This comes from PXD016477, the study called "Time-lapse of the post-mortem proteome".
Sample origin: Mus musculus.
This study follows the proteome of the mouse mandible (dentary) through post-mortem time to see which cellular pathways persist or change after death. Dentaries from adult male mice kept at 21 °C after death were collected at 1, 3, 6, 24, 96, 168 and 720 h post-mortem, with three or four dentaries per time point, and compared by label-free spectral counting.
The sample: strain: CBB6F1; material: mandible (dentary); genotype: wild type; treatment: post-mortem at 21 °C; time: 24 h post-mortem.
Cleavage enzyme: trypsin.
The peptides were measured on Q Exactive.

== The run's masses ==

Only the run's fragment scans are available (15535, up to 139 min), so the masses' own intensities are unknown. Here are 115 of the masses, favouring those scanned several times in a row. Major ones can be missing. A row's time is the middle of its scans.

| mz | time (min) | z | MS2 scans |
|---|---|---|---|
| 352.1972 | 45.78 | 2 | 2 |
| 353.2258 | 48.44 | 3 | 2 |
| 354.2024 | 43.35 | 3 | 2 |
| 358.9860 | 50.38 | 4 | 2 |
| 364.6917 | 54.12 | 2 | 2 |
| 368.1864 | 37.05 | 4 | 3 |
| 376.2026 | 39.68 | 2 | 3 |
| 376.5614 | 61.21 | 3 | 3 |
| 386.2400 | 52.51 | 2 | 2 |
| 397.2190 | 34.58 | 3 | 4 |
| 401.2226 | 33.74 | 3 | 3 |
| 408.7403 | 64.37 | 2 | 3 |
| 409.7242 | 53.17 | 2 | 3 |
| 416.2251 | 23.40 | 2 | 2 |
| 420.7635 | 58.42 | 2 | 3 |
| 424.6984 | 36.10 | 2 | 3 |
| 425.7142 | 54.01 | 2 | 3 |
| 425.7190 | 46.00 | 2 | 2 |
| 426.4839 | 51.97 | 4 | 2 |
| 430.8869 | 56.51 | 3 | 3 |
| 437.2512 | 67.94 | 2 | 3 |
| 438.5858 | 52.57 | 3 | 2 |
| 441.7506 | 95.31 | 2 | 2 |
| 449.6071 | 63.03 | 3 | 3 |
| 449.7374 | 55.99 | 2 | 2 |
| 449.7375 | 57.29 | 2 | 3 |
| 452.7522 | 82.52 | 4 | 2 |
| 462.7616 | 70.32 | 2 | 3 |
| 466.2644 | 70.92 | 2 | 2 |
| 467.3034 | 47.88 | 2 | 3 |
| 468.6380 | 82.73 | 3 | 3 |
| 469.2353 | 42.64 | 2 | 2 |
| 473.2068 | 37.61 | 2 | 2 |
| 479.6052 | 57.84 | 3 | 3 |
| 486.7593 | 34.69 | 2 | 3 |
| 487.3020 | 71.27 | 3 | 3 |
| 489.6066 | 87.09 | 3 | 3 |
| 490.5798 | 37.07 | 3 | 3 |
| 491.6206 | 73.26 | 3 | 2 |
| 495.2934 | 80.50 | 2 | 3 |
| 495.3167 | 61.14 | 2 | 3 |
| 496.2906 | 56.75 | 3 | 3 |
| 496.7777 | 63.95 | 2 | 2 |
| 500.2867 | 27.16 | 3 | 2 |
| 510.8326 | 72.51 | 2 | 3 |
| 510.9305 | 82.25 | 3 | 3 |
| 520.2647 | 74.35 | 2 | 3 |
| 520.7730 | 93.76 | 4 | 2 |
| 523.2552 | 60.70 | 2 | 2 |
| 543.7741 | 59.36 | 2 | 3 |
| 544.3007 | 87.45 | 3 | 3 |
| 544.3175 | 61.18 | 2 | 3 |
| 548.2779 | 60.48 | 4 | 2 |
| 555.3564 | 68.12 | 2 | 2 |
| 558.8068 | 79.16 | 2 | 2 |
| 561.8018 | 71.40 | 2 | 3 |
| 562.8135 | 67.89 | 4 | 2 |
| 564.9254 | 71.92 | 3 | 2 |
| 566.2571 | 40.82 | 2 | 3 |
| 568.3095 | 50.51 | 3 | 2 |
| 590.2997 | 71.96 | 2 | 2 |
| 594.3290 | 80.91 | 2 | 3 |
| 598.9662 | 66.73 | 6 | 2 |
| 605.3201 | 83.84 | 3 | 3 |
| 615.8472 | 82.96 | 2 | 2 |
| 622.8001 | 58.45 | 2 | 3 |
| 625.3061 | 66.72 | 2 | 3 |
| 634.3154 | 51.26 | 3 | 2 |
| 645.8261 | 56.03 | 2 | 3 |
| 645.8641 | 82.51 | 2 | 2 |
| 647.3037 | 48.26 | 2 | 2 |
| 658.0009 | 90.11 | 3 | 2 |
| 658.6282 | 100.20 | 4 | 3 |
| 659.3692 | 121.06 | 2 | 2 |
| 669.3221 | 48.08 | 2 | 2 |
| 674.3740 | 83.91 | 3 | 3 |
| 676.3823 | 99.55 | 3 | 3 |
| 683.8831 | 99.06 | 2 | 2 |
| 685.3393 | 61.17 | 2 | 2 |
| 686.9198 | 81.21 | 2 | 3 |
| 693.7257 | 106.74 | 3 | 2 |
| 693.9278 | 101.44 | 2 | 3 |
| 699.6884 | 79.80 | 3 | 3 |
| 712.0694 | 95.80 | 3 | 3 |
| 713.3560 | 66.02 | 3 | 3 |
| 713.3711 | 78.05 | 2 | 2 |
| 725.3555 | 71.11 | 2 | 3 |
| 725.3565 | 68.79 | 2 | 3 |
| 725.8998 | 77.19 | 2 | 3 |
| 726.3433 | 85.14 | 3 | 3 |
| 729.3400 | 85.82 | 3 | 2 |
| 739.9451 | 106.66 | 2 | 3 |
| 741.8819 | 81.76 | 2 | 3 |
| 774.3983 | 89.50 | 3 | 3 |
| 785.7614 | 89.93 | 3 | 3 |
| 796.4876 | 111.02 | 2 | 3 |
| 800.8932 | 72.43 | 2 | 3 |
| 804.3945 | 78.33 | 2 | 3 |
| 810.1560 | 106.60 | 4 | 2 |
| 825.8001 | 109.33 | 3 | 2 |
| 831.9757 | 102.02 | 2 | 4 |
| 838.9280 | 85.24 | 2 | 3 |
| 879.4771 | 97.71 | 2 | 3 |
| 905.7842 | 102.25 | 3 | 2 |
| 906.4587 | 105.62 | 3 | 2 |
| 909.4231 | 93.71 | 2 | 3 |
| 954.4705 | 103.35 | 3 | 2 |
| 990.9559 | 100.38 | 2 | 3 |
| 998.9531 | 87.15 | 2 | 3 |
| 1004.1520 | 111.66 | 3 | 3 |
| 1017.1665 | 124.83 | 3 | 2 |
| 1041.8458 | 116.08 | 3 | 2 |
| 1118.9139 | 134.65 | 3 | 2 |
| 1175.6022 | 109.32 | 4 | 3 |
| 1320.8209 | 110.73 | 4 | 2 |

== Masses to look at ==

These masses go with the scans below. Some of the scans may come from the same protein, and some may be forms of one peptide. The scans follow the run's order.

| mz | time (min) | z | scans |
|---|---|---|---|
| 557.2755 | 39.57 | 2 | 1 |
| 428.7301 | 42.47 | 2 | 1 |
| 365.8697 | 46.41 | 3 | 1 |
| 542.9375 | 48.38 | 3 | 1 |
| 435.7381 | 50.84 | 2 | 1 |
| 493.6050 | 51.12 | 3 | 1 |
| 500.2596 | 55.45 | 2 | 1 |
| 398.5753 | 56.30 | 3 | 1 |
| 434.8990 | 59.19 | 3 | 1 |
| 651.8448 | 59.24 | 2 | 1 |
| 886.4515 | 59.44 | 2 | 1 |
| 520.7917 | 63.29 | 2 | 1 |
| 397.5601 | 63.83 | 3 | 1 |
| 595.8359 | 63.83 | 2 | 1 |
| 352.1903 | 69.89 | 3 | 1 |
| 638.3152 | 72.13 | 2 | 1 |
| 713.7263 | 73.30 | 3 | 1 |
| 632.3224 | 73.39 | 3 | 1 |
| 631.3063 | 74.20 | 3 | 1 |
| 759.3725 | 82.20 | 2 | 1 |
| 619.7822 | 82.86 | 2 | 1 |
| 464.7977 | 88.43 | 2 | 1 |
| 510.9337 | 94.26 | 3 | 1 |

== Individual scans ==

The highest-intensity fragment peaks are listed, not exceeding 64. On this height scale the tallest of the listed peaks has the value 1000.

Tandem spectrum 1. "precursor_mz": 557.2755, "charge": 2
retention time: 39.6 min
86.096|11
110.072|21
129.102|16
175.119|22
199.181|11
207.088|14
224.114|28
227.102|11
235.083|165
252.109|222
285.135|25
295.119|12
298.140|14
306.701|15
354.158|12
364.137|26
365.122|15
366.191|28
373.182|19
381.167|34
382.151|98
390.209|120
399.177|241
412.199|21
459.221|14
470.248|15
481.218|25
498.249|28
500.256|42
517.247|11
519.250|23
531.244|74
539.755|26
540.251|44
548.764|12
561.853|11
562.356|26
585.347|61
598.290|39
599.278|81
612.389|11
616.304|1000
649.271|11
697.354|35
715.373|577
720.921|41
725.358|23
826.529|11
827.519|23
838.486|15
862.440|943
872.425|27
Fragment ions:
175.119: y1
390.209: y4
519.250: y5
616.304: y6
715.373: y7
862.440: y8
500.256: y9++
252.109: b2
399.177: b3
498.249: b4
373.182: y4-NH3
598.290: y6-H2O
599.278: y6-NH3
235.083: b2-NH3
381.167: b3-H2O
382.151: b3-NH3
481.218: b4-NH3
354.158: b6-NH3++
224.114: a2
470.248: a4
548.764: prec-NH3++
227.102: PE internal
285.135: HF internal
298.140: PEA internal
110.072: immonium H
Peptide: NHFVPEAGSR [99%]

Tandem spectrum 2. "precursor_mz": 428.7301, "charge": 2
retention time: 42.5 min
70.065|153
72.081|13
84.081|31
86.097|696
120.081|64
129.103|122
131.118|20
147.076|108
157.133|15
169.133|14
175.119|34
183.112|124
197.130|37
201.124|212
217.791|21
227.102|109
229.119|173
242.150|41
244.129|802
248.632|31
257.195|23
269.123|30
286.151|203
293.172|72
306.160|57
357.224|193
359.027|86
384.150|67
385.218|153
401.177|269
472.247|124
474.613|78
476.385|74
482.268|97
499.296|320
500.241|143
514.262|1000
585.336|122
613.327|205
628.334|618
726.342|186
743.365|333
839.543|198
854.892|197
Fragment ions:
147.076: y1
244.129: y2
499.296: y4
628.334: y5
743.365: y6
229.119: b2
514.262: b4
613.327: b5
227.102: y2-NH3
482.268: y4-NH3
306.160: y5-NH3++
726.342: y6-NH3
248.632: b4-H2O++
201.124: a2
585.336: a5
169.133: VP-CO internal
197.130: VP internal
286.151: ER internal
385.218: ERV internal
401.177: DER internal
500.241: DERV internal
70.065: immonium P
72.081: immonium V
86.097: immonium L/I
Peptide: LDERVPQ [99%]

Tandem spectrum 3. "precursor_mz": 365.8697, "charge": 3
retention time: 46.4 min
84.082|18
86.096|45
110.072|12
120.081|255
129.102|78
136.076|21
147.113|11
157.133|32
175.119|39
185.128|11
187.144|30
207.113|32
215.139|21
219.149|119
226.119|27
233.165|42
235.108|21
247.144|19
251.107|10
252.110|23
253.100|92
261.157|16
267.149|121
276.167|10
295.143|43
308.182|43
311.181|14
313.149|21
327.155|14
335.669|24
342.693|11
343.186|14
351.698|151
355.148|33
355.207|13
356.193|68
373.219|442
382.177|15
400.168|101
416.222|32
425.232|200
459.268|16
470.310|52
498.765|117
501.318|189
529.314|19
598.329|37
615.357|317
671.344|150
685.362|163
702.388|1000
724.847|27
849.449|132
Fragment ions:
175.119: y1
276.167: y2
373.219: y3
501.318: y4
615.357: y5
308.182: y5++
702.388: y6
351.698: y6++
849.449: y7
425.232: y7++
498.765: y8++
247.144: b2
355.207: y3-H2O
356.193: y3-NH3
598.329: y5-NH3
685.362: y6-NH3
342.693: y6-H2O++
343.186: y6-NH3++
416.222: y7-H2O++
219.149: a2
207.113: FS-CO internal
235.108: FS internal
267.149: FF-CO internal
295.143: FF internal
382.177: FFS internal
84.082: immonium K-NH3
120.081: immonium F
Peptide: VFFSNKPTR [99%]

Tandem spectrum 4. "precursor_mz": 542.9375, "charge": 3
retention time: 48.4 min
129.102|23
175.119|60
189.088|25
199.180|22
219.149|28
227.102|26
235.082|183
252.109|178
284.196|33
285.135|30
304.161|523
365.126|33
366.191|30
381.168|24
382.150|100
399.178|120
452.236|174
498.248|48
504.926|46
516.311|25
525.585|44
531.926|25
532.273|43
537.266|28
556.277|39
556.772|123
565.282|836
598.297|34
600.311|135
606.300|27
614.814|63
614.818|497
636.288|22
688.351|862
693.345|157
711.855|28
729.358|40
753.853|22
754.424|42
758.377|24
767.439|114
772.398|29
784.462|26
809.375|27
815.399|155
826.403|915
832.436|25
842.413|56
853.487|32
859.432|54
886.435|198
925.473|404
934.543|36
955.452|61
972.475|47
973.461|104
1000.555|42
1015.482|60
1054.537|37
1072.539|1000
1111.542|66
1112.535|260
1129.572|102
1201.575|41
Relative to scan 1, the neutral mass is about 513.25 Da heavier. Shared peaks include that scan's b2, b3, b4 and y1.
Fragment ions:
175.119: y1
304.161: y2
532.273: y4
452.236: y8++
565.282: y10++
614.818: y11++
688.351: y12++
504.926: y13+++
252.109: b2
399.178: b3
498.248: b4
758.377: y6-NH3
815.399: y7-NH3
886.435: y8-NH3
1015.482: y9-NH3
1111.542: y10-H2O
1112.535: y10-NH3
556.277: y10-H2O++
556.772: y10-NH3++
606.300: y11-NH3++
235.082: b2-NH3
381.168: b3-H2O
382.150: b3-NH3
537.266: prec-NH3+++
227.102: PE internal
285.135: HF internal
598.297: PEAGSR internal
Peptide: NHFVPEAGSRLDER [99%]

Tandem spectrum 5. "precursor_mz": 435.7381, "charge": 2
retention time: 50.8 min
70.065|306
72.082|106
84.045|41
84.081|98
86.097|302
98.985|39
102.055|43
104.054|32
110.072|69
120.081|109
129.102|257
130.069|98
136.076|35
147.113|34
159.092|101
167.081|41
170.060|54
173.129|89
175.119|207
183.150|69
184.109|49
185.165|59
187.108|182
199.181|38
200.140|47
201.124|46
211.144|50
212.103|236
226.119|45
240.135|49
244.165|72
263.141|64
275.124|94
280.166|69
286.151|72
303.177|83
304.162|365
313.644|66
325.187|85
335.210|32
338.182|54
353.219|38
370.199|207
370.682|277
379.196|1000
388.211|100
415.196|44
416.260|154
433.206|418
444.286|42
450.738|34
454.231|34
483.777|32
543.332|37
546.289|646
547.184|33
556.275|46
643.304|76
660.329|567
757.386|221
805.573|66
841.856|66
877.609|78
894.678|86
Fragment ions:
175.119: y1
304.162: y2
433.206: y3
546.289: y4
660.329: y5
757.386: y6
379.196: y6++
211.144: b2
325.187: b3
286.151: y2-H2O
415.196: y3-H2O
643.304: y5-NH3
370.682: y6-NH3++
183.150: a2
184.109: PN-CO internal
212.103: PN internal
454.231: PNIE internal
70.065: immonium P
84.045: immonium E-H2O
86.097: immonium L/I
102.055: immonium E
Peptide: LPNIEER [99%]

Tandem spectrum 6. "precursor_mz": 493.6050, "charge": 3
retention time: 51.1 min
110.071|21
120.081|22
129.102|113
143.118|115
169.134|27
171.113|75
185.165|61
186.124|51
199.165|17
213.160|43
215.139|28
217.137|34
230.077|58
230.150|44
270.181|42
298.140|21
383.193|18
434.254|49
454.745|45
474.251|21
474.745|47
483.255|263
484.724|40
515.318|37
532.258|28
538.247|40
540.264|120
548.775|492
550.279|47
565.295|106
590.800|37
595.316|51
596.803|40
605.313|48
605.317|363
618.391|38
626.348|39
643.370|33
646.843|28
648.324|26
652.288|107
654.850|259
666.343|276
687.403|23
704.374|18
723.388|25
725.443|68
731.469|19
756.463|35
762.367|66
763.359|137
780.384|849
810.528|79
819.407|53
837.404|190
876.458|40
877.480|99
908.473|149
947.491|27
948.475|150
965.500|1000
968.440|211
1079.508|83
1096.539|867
Fragment ions:
434.254: y3
565.295: y4
666.343: y5
780.384: y6
908.473: y7
454.745: y7++
965.500: y8
483.255: y8++
1096.539: y9
548.775: y9++
605.317: y10++
654.850: y11++
171.113: b2
270.181: b3
129.102: y1-H2O
763.359: y6-NH3
947.491: y8-H2O
948.475: y8-NH3
474.251: y8-H2O++
474.745: y8-NH3++
1079.508: y9-NH3
540.264: y9-NH3++
596.803: y10-NH3++
143.118: a2
185.165: VL-CO internal
186.124: GK internal
213.160: VL internal
Peptide: AVVLMGKNTMMRK [99%]

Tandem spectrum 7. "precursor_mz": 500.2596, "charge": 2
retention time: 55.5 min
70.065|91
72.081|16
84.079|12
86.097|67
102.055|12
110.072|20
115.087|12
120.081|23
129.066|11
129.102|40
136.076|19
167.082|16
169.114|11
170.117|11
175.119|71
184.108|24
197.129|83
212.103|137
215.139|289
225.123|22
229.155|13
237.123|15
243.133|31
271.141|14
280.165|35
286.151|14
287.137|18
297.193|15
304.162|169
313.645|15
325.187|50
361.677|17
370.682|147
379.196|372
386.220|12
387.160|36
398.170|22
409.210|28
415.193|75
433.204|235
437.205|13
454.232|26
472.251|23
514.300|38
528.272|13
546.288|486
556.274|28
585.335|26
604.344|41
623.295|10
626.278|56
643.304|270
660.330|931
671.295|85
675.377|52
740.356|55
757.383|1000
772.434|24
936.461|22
Relative to scan 5, this peptide measures about 129.04 Da heavier. Shared peaks include scan 5's y1, y2, y3, y4, y5, y6 and y6++. Shifted by that mass: scan 5's b3 to 454.232 (b4 here).
Fragment ions:
175.119: y1
304.162: y2
433.204: y3
546.288: y4
660.330: y5
757.383: y6
379.196: y6++
243.133: b2
454.232: b4
286.151: y2-H2O
287.137: y2-NH3
415.193: y3-H2O
643.304: y5-NH3
740.356: y6-NH3
370.682: y6-NH3++
225.123: b2-H2O
437.205: b4-NH3
102.055: a1
215.139: a2
184.108: PN-CO internal
212.103: PN internal
325.187: LPN internal
70.065: immonium P
86.097: immonium L/I
Peptide: ELPNIEER [99%]

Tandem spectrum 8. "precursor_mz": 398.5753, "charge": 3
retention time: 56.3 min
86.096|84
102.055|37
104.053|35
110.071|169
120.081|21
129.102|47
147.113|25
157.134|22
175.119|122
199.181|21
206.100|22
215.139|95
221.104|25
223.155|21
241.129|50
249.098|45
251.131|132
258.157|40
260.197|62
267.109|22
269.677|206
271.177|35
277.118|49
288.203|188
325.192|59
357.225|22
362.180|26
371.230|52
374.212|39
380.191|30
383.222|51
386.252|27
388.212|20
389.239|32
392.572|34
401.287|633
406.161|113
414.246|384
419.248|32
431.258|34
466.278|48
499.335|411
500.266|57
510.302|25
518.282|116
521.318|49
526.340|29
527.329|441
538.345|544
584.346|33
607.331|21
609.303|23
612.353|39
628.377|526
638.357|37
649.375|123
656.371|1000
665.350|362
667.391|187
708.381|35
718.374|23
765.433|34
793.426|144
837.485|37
Fragment ions:
175.119: y1
288.203: y2
401.287: y3
538.345: y4
269.677: y4++
667.391: y5
837.485: y7
419.248: y7++
258.157: b2
357.225: b3
414.246: b4
527.329: b5
656.371: b6
793.426: b7
510.302: b9++
271.177: y2-NH3
521.318: y4-NH3
649.375: y5-H2O
325.192: y5-H2O++
241.129: b2-NH3
638.357: b6-H2O
388.212: b7-H2O++
386.252: a4
499.335: a5
628.377: a6
765.433: a7
392.572: prec-H2O+++
249.098: EH-H2O internal
267.109: EH internal
362.180: IEH-H2O internal
380.191: IEH internal
86.096: immonium L/I
102.055: immonium E
110.071: immonium H
Peptide: TRVGIEHLLR [99%]

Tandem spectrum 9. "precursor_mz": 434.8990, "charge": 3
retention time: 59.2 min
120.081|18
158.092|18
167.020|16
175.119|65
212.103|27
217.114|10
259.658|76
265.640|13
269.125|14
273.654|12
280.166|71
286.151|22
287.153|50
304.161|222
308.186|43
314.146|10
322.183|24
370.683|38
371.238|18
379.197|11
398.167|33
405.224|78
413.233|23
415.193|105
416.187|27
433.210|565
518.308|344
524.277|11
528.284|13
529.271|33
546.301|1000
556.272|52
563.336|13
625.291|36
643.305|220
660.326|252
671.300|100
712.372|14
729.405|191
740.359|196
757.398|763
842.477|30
Relative to scan 7, this peptide measures about 303.17 Da heavier. Recurring here: scan 7's y1, y2, y3 and y5. Moved by the same mass: scan 7's b2 to 546.301 (b4 here), b4 to 757.398 (b6 here).
Fragment ions:
175.119: y1
304.161: y2
433.210: y3
660.326: y5
217.114: b3++
546.301: b4
273.654: b4++
322.183: b5++
757.398: b6
379.197: b6++
158.092: y1-NH3
286.151: y2-H2O
415.193: y3-H2O
643.305: y5-NH3
287.153: b2-NH3
416.187: b3-NH3
528.284: b4-H2O
529.271: b4-NH3
740.359: b6-NH3
370.683: b6-NH3++
556.272: b9-NH3++
405.224: a3
518.308: a4
729.405: a6
212.103: PN internal
120.081: immonium F
Peptide: FRELPNIEER [99%]

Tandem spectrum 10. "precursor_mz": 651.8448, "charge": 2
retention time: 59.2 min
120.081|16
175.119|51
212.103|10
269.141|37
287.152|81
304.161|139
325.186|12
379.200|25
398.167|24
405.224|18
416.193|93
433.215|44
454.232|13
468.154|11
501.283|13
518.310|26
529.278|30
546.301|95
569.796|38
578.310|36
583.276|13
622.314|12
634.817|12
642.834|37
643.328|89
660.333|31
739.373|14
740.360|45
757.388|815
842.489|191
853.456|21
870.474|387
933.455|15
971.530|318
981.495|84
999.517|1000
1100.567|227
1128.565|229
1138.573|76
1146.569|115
Same neutral mass as scan 9, at another charge and at about the same time. Shared peaks include scan 9's b4, b6, b6++, y1, y2 and y5.
Fragment ions:
175.119: y1
304.161: y2
660.333: y5
578.310: y9++
433.215: b3
546.301: b4
757.388: b6
379.200: b6++
870.474: b7
999.517: b8
1128.565: b9
739.373: y6-H2O
981.495: y8-H2O
1138.573: y9-NH3
569.796: y9-NH3++
287.152: b2-NH3
416.193: b3-NH3
529.278: b4-NH3
740.360: b6-NH3
853.456: b7-NH3
405.224: a3
518.310: a4
842.489: a7
971.530: a8
1100.567: a9
642.834: prec-H2O++
643.328: prec-NH3++
212.103: PN internal
325.186: LPN internal
120.081: immonium F
Peptide: FRELPNIEER [99%]

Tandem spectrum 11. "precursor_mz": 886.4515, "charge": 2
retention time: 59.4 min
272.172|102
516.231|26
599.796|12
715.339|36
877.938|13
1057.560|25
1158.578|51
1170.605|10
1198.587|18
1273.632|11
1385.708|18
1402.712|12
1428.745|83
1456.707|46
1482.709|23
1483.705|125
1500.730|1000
Fragment ions:
272.172: y2
1057.560: y9
1273.632: y11
715.339: b6
1170.605: b10
1385.708: b12
1500.730: b13
1482.709: b13-H2O
1483.705: b13-NH3
877.938: prec-NH3++
Peptide: NIDRTDLQTITNDPR [90%]

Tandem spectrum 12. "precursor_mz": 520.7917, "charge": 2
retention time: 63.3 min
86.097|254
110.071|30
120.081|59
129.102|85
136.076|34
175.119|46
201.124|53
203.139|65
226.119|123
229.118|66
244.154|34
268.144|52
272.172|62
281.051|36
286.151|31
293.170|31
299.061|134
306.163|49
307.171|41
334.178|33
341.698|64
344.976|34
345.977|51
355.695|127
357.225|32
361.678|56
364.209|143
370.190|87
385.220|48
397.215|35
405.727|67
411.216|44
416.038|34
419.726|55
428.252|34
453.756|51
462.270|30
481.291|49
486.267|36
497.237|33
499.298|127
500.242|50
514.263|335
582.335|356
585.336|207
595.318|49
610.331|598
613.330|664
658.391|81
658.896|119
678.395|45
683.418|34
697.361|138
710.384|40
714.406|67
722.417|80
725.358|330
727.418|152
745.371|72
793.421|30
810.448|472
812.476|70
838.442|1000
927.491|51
Relative to scan 2, this peptide measures about 184.12 Da heavier. Shared peaks include scan 2's b2, b4 and b5. Moved by the same mass: scan 2's y2 to 428.252 (y4 here), y4 to 683.418 (y6 here), y6 to 927.491 (y8 here).
Fragment ions:
203.139: y2
428.252: y4
683.418: y6
927.491: y8
229.118: b2
514.263: b4
613.330: b5
307.171: b5++
710.384: b6
355.695: b6++
838.442: b7
419.726: b7++
497.237: b4-NH3
595.318: b5-H2O
201.124: a2
486.267: a4
585.336: a5
810.448: a7
385.220: ERV internal
481.291: RVPQ internal
86.097: immonium L/I
Peptide: LDERVPQIA [99%]

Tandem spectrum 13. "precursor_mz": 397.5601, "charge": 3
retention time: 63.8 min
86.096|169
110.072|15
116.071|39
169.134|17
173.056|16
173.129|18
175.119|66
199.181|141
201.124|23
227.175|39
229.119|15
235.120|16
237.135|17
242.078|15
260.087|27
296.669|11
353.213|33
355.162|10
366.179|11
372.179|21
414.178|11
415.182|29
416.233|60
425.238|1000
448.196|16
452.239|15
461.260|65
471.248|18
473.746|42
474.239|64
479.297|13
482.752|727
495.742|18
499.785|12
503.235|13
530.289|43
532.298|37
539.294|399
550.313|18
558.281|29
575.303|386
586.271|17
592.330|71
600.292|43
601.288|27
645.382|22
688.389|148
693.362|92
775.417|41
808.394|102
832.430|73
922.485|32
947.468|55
Fragment ions:
175.119: y1
592.330: y4
296.669: y4++
353.213: y5++
425.238: y7++
482.752: y8++
539.294: y9++
227.175: b2
461.260: y3-NH3
575.303: y4-NH3
688.389: y5-NH3
775.417: y6-NH3
416.233: y7-H2O++
947.468: y8-NH3
473.746: y8-H2O++
474.239: y8-NH3++
530.289: y9-H2O++
199.181: a2
173.056: DG internal
173.129: SI-CO internal
201.124: SI internal
229.119: LD internal
242.078: DGS-H2O internal
260.087: DGS internal
86.096: immonium L/I
Peptide: LLDGSINFRR [99%]

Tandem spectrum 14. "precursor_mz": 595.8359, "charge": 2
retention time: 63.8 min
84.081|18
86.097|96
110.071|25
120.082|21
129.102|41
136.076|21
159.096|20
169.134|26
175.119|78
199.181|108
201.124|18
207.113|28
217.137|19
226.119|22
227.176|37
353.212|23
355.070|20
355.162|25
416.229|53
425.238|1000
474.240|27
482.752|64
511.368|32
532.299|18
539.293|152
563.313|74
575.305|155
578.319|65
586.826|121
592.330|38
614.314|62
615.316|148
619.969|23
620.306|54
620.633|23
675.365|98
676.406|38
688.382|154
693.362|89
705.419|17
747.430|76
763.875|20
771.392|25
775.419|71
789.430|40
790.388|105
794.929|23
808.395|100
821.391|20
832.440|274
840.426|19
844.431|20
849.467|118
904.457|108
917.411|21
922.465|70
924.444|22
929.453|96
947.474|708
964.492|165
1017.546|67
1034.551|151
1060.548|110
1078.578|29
The same neutral mass as scan 13, at another charge and at about the same time. Recurring here: scan 13's b2, y1, y4, y5++, y7++, y8++ and y9++.
Fragment ions:
175.119: y1
592.330: y4
705.419: y5
353.212: y5++
849.467: y7
425.238: y7++
964.492: y8
482.752: y8++
539.293: y9++
227.176: b2
575.305: y4-NH3
688.382: y5-NH3
775.419: y6-NH3
832.440: y7-NH3
416.229: y7-H2O++
947.474: y8-NH3
474.240: y8-NH3++
1060.548: y9-NH3
199.181: a2
586.826: prec-H2O++
201.124: SI internal
86.097: immonium L/I
120.082: immonium F
Peptide: LLDGSINFRR [99%]

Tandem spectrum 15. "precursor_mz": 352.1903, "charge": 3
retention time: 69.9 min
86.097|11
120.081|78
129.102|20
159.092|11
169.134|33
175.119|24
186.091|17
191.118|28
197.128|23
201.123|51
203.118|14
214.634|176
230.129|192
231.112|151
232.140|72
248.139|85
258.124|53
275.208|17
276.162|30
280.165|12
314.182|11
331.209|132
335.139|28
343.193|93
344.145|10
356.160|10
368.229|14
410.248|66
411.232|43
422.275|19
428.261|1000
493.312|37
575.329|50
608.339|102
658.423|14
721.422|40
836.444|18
Fragment ions:
275.208: y2
422.275: y3
493.312: y4
608.339: y5
721.422: y6
836.444: y7
129.102: y1-H2O
191.118: a2
86.097: immonium L/I
120.081: immonium F
Peptide: AFDLDAFKK [90%]

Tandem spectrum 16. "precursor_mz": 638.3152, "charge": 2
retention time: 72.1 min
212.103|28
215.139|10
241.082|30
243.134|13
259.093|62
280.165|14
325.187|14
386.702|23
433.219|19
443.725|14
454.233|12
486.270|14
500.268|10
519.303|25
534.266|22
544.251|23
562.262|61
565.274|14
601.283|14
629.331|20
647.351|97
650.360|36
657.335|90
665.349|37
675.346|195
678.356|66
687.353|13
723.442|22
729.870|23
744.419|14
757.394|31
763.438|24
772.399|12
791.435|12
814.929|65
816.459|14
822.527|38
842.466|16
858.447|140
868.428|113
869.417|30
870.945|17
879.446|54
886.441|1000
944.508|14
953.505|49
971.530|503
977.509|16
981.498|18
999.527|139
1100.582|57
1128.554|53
Fragment ions:
601.283: y5
433.219: b3
562.262: b4
675.346: b5
772.399: b6
386.702: b6++
886.441: b7
443.725: b7++
999.527: b8
500.268: b8++
259.093: y2-H2O
544.251: b4-H2O
657.335: b5-H2O
868.428: b7-H2O
869.417: b7-NH3
534.266: a4
647.351: a5
858.447: a7
971.530: a8
212.103: PN internal
215.139: EL-CO internal
243.134: EL internal
325.187: LPN internal
454.233: ELPN internal
Peptide: EFRELPNIEE [95%]

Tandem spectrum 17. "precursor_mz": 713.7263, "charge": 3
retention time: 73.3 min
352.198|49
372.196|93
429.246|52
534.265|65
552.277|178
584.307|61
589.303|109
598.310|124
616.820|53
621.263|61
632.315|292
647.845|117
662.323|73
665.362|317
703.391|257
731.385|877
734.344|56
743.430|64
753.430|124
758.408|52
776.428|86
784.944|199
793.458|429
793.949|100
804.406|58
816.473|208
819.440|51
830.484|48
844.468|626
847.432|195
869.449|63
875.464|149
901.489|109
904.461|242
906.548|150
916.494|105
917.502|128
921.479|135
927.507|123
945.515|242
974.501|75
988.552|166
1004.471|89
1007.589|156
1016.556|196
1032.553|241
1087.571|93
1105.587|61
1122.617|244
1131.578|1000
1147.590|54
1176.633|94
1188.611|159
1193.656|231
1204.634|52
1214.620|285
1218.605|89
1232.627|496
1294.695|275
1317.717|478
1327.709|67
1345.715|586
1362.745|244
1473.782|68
Fragment ions:
552.277: y4
665.362: y5
793.458: y6
906.548: y7
1007.589: y8
1122.617: y9
1193.656: y10
1294.695: y11
372.196: b3
632.315: b5
731.385: b6
844.468: b7
945.515: b8
1016.556: b9
1131.578: b10
1232.627: b11
616.820: b11++
1345.715: b12
793.949: b14++
534.265: y4-H2O
776.428: y6-NH3
1105.587: y9-NH3
1176.633: y10-NH3
927.507: b8-H2O
1214.620: b11-H2O
1327.709: b12-H2O
784.944: b14-H2O++
703.391: a6
816.473: a7
988.552: a9
1204.634: a11
1317.717: a12
Peptide: SQRPYVLTADTLKLYQNK selected as M+1 [99%]

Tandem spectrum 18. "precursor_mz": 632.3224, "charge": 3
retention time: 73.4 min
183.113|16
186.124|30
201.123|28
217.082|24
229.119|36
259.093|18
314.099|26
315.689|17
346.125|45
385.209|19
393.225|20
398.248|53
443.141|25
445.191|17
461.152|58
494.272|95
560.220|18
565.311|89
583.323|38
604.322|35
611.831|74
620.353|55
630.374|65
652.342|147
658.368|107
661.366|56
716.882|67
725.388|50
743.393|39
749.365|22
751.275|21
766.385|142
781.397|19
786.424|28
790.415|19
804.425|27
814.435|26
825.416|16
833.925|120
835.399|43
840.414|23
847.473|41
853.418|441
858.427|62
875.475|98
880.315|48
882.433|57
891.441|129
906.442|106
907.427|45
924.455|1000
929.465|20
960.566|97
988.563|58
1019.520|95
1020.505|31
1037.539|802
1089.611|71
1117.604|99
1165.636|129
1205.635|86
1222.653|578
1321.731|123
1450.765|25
Fragment ions:
393.225: y3
494.272: y4
565.311: y5
652.342: y6
766.385: y7
853.418: y8
924.455: y9
1037.539: y10
1165.636: y11
583.323: y11++
1222.653: y12
611.831: y12++
1321.731: y13
661.366: y13++
1450.765: y14
790.415: y15++
833.925: y16++
891.441: y17++
229.119: b2
445.191: b4
858.427: b8
749.365: y7-NH3
835.399: y8-H2O
906.442: y9-H2O
907.427: y9-NH3
1019.520: y10-H2O
1020.505: y10-NH3
1205.635: y12-NH3
716.882: y14-H2O++
781.397: y15-H2O++
825.416: y16-NH3++
882.433: y17-H2O++
840.414: b8-H2O
201.123: a2
186.124: GK internal
217.082: SE internal
259.093: EE internal
346.125: SEE internal
461.152: DSEE internal
Peptide: IDSEEVGKIASNSATAFR [99%]

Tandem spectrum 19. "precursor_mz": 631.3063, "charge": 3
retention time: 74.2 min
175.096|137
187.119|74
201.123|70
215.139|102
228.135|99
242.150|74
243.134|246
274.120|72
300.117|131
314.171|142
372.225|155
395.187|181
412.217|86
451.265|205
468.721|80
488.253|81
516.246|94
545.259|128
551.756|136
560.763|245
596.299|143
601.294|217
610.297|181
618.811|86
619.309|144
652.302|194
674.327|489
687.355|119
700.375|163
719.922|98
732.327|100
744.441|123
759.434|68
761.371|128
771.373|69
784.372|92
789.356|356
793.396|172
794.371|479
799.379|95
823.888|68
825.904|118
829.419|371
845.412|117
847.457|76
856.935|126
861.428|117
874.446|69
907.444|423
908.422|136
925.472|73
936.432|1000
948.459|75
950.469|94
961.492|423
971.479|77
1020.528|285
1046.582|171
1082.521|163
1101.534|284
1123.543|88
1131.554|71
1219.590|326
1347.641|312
Fragment ions:
545.259: y6
652.302: b6
789.356: b7
395.187: b7++
936.432: b8
468.721: b8++
560.763: b10++
1219.590: b11
610.297: b11++
1347.641: b12
674.327: b12++
823.888: b15++
228.135: y3-H2O
551.756: b10-H2O++
601.294: b11-H2O++
761.371: a7
300.117: PSD internal
412.217: PSVQ internal
Peptide: HQGSELHFPSVQPSDAGV [75%]

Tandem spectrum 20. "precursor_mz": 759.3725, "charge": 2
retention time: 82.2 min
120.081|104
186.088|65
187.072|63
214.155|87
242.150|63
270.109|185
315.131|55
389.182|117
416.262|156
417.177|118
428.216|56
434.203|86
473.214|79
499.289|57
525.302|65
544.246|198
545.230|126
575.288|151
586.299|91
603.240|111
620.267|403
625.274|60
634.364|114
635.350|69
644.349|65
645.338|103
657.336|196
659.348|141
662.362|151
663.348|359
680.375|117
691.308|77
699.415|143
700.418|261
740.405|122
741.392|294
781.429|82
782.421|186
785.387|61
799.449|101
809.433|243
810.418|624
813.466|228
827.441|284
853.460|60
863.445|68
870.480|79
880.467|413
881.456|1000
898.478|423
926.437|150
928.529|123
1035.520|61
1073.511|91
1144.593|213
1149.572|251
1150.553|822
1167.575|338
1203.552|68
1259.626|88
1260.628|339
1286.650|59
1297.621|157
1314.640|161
Fragment ions:
620.267: y6
691.308: y7
242.150: b2
680.375: b6
827.441: b7
898.478: b8
1167.575: b11
1314.640: b12
186.088: y2-H2O
187.072: y2-NH3
603.240: y6-NH3
525.302: b5-H2O
662.362: b6-H2O
663.348: b6-NH3
809.433: b7-H2O
810.418: b7-NH3
880.467: b8-H2O
881.456: b8-NH3
1035.520: b10-NH3
1149.572: b11-H2O
1150.553: b11-NH3
575.288: b11-H2O++
1297.621: b12-NH3
214.155: a2
799.449: a7
870.480: a8
1286.650: a12
270.109: PGD internal
417.177: PGDF internal
473.214: STHF internal
120.081: immonium F
Peptide: QLISTHFAPGDFQG [90%]

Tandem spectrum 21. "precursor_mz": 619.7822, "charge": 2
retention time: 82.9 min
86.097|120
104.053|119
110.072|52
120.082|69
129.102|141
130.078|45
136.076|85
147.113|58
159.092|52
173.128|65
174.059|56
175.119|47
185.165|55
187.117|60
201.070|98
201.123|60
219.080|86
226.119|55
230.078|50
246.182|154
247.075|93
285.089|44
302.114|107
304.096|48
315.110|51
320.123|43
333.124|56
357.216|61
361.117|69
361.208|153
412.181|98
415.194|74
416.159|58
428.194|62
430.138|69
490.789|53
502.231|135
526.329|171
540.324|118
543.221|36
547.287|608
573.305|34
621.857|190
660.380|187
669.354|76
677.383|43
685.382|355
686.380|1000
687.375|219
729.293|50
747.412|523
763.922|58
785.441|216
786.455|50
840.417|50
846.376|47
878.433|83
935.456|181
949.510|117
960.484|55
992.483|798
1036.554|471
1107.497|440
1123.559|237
Fragment ions:
147.113: y1
246.182: y2
361.208: y3
547.287: y4
660.380: y5
747.412: y6
878.433: y7
935.456: y8
992.483: y9
1107.497: y10
247.075: b2
304.096: b3
361.117: b4
129.102: y1-H2O
219.080: a2
333.124: a4
173.128: SI-CO internal
201.123: SI internal
230.078: DGG internal
302.114: WD internal
502.231: SIWD internal
86.097: immonium L/I
104.053: immonium M
159.092: immonium W
Peptide: MDGGMSIWDVK [99%]

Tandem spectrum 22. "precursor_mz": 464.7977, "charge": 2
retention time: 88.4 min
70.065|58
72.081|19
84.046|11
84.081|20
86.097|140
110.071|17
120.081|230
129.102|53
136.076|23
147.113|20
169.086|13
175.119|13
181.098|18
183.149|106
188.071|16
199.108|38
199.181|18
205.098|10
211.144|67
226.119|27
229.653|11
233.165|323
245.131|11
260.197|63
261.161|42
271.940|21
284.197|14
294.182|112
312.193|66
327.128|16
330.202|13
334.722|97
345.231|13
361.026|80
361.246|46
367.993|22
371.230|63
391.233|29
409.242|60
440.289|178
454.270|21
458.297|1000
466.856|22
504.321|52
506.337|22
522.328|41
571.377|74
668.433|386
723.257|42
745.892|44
Fragment ions:
147.113: y1
260.197: y2
361.246: y3
458.297: y4
229.653: y4++
571.377: y5
668.433: y6
334.722: y6++
261.161: b2
129.102: y1-H2O
440.289: y4-H2O
233.165: a2
181.098: PT-H2O internal
183.149: LP-CO internal
199.108: PT internal
211.144: LP internal
294.182: LPT-H2O internal
312.193: LPT internal
409.242: PLPT internal
522.328: PLPTI internal
70.065: immonium P
84.081: immonium K-NH3
86.097: immonium L/I
120.081: immonium F
Peptide: FLPLPTIK [99%]

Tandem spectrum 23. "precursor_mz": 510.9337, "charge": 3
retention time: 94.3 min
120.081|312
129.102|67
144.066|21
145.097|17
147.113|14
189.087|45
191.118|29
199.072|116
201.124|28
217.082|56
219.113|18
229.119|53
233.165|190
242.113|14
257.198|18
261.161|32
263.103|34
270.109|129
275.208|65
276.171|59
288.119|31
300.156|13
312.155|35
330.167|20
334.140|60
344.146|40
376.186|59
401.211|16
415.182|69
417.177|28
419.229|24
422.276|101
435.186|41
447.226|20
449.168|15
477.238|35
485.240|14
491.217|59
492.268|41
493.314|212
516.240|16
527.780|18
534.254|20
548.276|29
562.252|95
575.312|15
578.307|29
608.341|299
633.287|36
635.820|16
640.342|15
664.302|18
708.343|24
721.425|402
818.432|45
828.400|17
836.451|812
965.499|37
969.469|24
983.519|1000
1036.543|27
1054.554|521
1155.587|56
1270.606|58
Against scan 15, the neutral mass is about 476.23 Da heavier. Recurring here: that scan's y2, y3, y4, y5, y6 and y7.
Fragment ions:
147.113: y1
275.208: y2
422.276: y3
493.314: y4
608.341: y5
721.425: y6
836.451: y7
983.519: y8
492.268: y8++
1054.554: y9
527.780: y9++
578.307: y10++
635.820: y11++
261.161: b2
376.186: b3
477.238: b4
548.276: b5
129.102: y1-H2O
257.198: y2-H2O
818.432: y7-H2O
1036.543: y9-H2O
233.165: a2
189.087: DT-CO internal
191.118: AF-CO internal
199.072: DT-H2O internal
201.124: LD-CO internal
217.082: DT internal
219.113: AF internal
229.119: LD internal
263.103: FD internal
270.109: DTA-H2O internal
276.171: FK internal
288.119: DTA internal
300.156: LDA internal
312.155: LDT-H2O internal
330.167: LDT internal
334.140: AFD internal
344.146: DLD internal
415.182: DLDA internal
435.186: DTAF internal
447.226: AFDL internal
491.217: FDLD internal
120.081: immonium F
Peptide: FLDTAFDLDAFKK [99%]

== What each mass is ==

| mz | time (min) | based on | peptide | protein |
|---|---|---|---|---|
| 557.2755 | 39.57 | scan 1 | NHFVPEAGSR | Col6a3 |
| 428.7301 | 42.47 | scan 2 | LDERVPQ | Col6a3 |
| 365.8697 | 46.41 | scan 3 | VFFSNKPTR | Col6a3 |
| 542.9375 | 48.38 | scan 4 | NHFVPEAGSRLDER | Col6a3 |
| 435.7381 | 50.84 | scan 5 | LPNIEER | Col6a3 |
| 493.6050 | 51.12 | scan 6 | AVVLMGKNTMMRK | Rplp0 |
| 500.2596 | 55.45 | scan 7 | ELPNIEER | Col6a3 |
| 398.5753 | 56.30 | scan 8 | TRVGIEHLLR | Col6a3 |
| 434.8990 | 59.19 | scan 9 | FRELPNIEER | Col6a3 |
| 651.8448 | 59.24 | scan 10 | FRELPNIEER | Col6a3 |
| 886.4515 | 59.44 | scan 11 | NIDRTDLQTITNDPR | Col6a3 |
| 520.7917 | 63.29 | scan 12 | LDERVPQIA | Col6a3 |
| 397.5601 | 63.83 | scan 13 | LLDGSINFRR | Col6a3 |
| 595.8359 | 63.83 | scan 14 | LLDGSINFRR | Col6a3 |
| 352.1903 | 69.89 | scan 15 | AFDLDAFKK | Ogdh |
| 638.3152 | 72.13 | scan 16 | EFRELPNIEE | Col6a3 |
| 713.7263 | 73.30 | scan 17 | SQRPYVLTADTLKLYQNK selected as M+1 | Col6a3 |
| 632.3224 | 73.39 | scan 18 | IDSEEVGKIASNSATAFR | Col6a3 |
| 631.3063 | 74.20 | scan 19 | HQGSELHFPSVQPSDAGV (uncertain) | Hspg2, if the peptide is right |
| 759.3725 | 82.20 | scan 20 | QLISTHFAPGDFQG | Hspg2 |
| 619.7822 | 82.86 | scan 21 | MDGGMSIWDVK | Arpc1b |
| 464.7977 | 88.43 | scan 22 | FLPLPTIK | Hspg2 |
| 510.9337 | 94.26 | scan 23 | FLDTAFDLDAFKK | Ogdh |

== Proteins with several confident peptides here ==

- Scans 1, 2, 3, 4, 5, 7, 8, 9, 10, 11, 12, 13, 14, 16, 17 and 18: 14 peptides of Collagen alpha-3(VI) chain (Col6a3, E9PWQ3). These scans cover residues 1574-1588, 1595-1605, 1640-1649, 1716-1744, 1778-1795, 1916-1933 and 2510-2518 of its 3284 residues.
- Scans 15 and 23: 2 peptides of 2-oxoglutarate dehydrogenase complex component E1 (Ogdh, Q60597). These scans cover residues 1009-1021 of its 1023 residues.
- Scans 20 and 22: 2 peptides of Basement membrane-specific heparan sulfate proteoglycan core protein (Hspg2, Q05793). These scans cover residues 1342-1355 and 2994-3001 of its 3707 residues. Scan 19 may belong here too.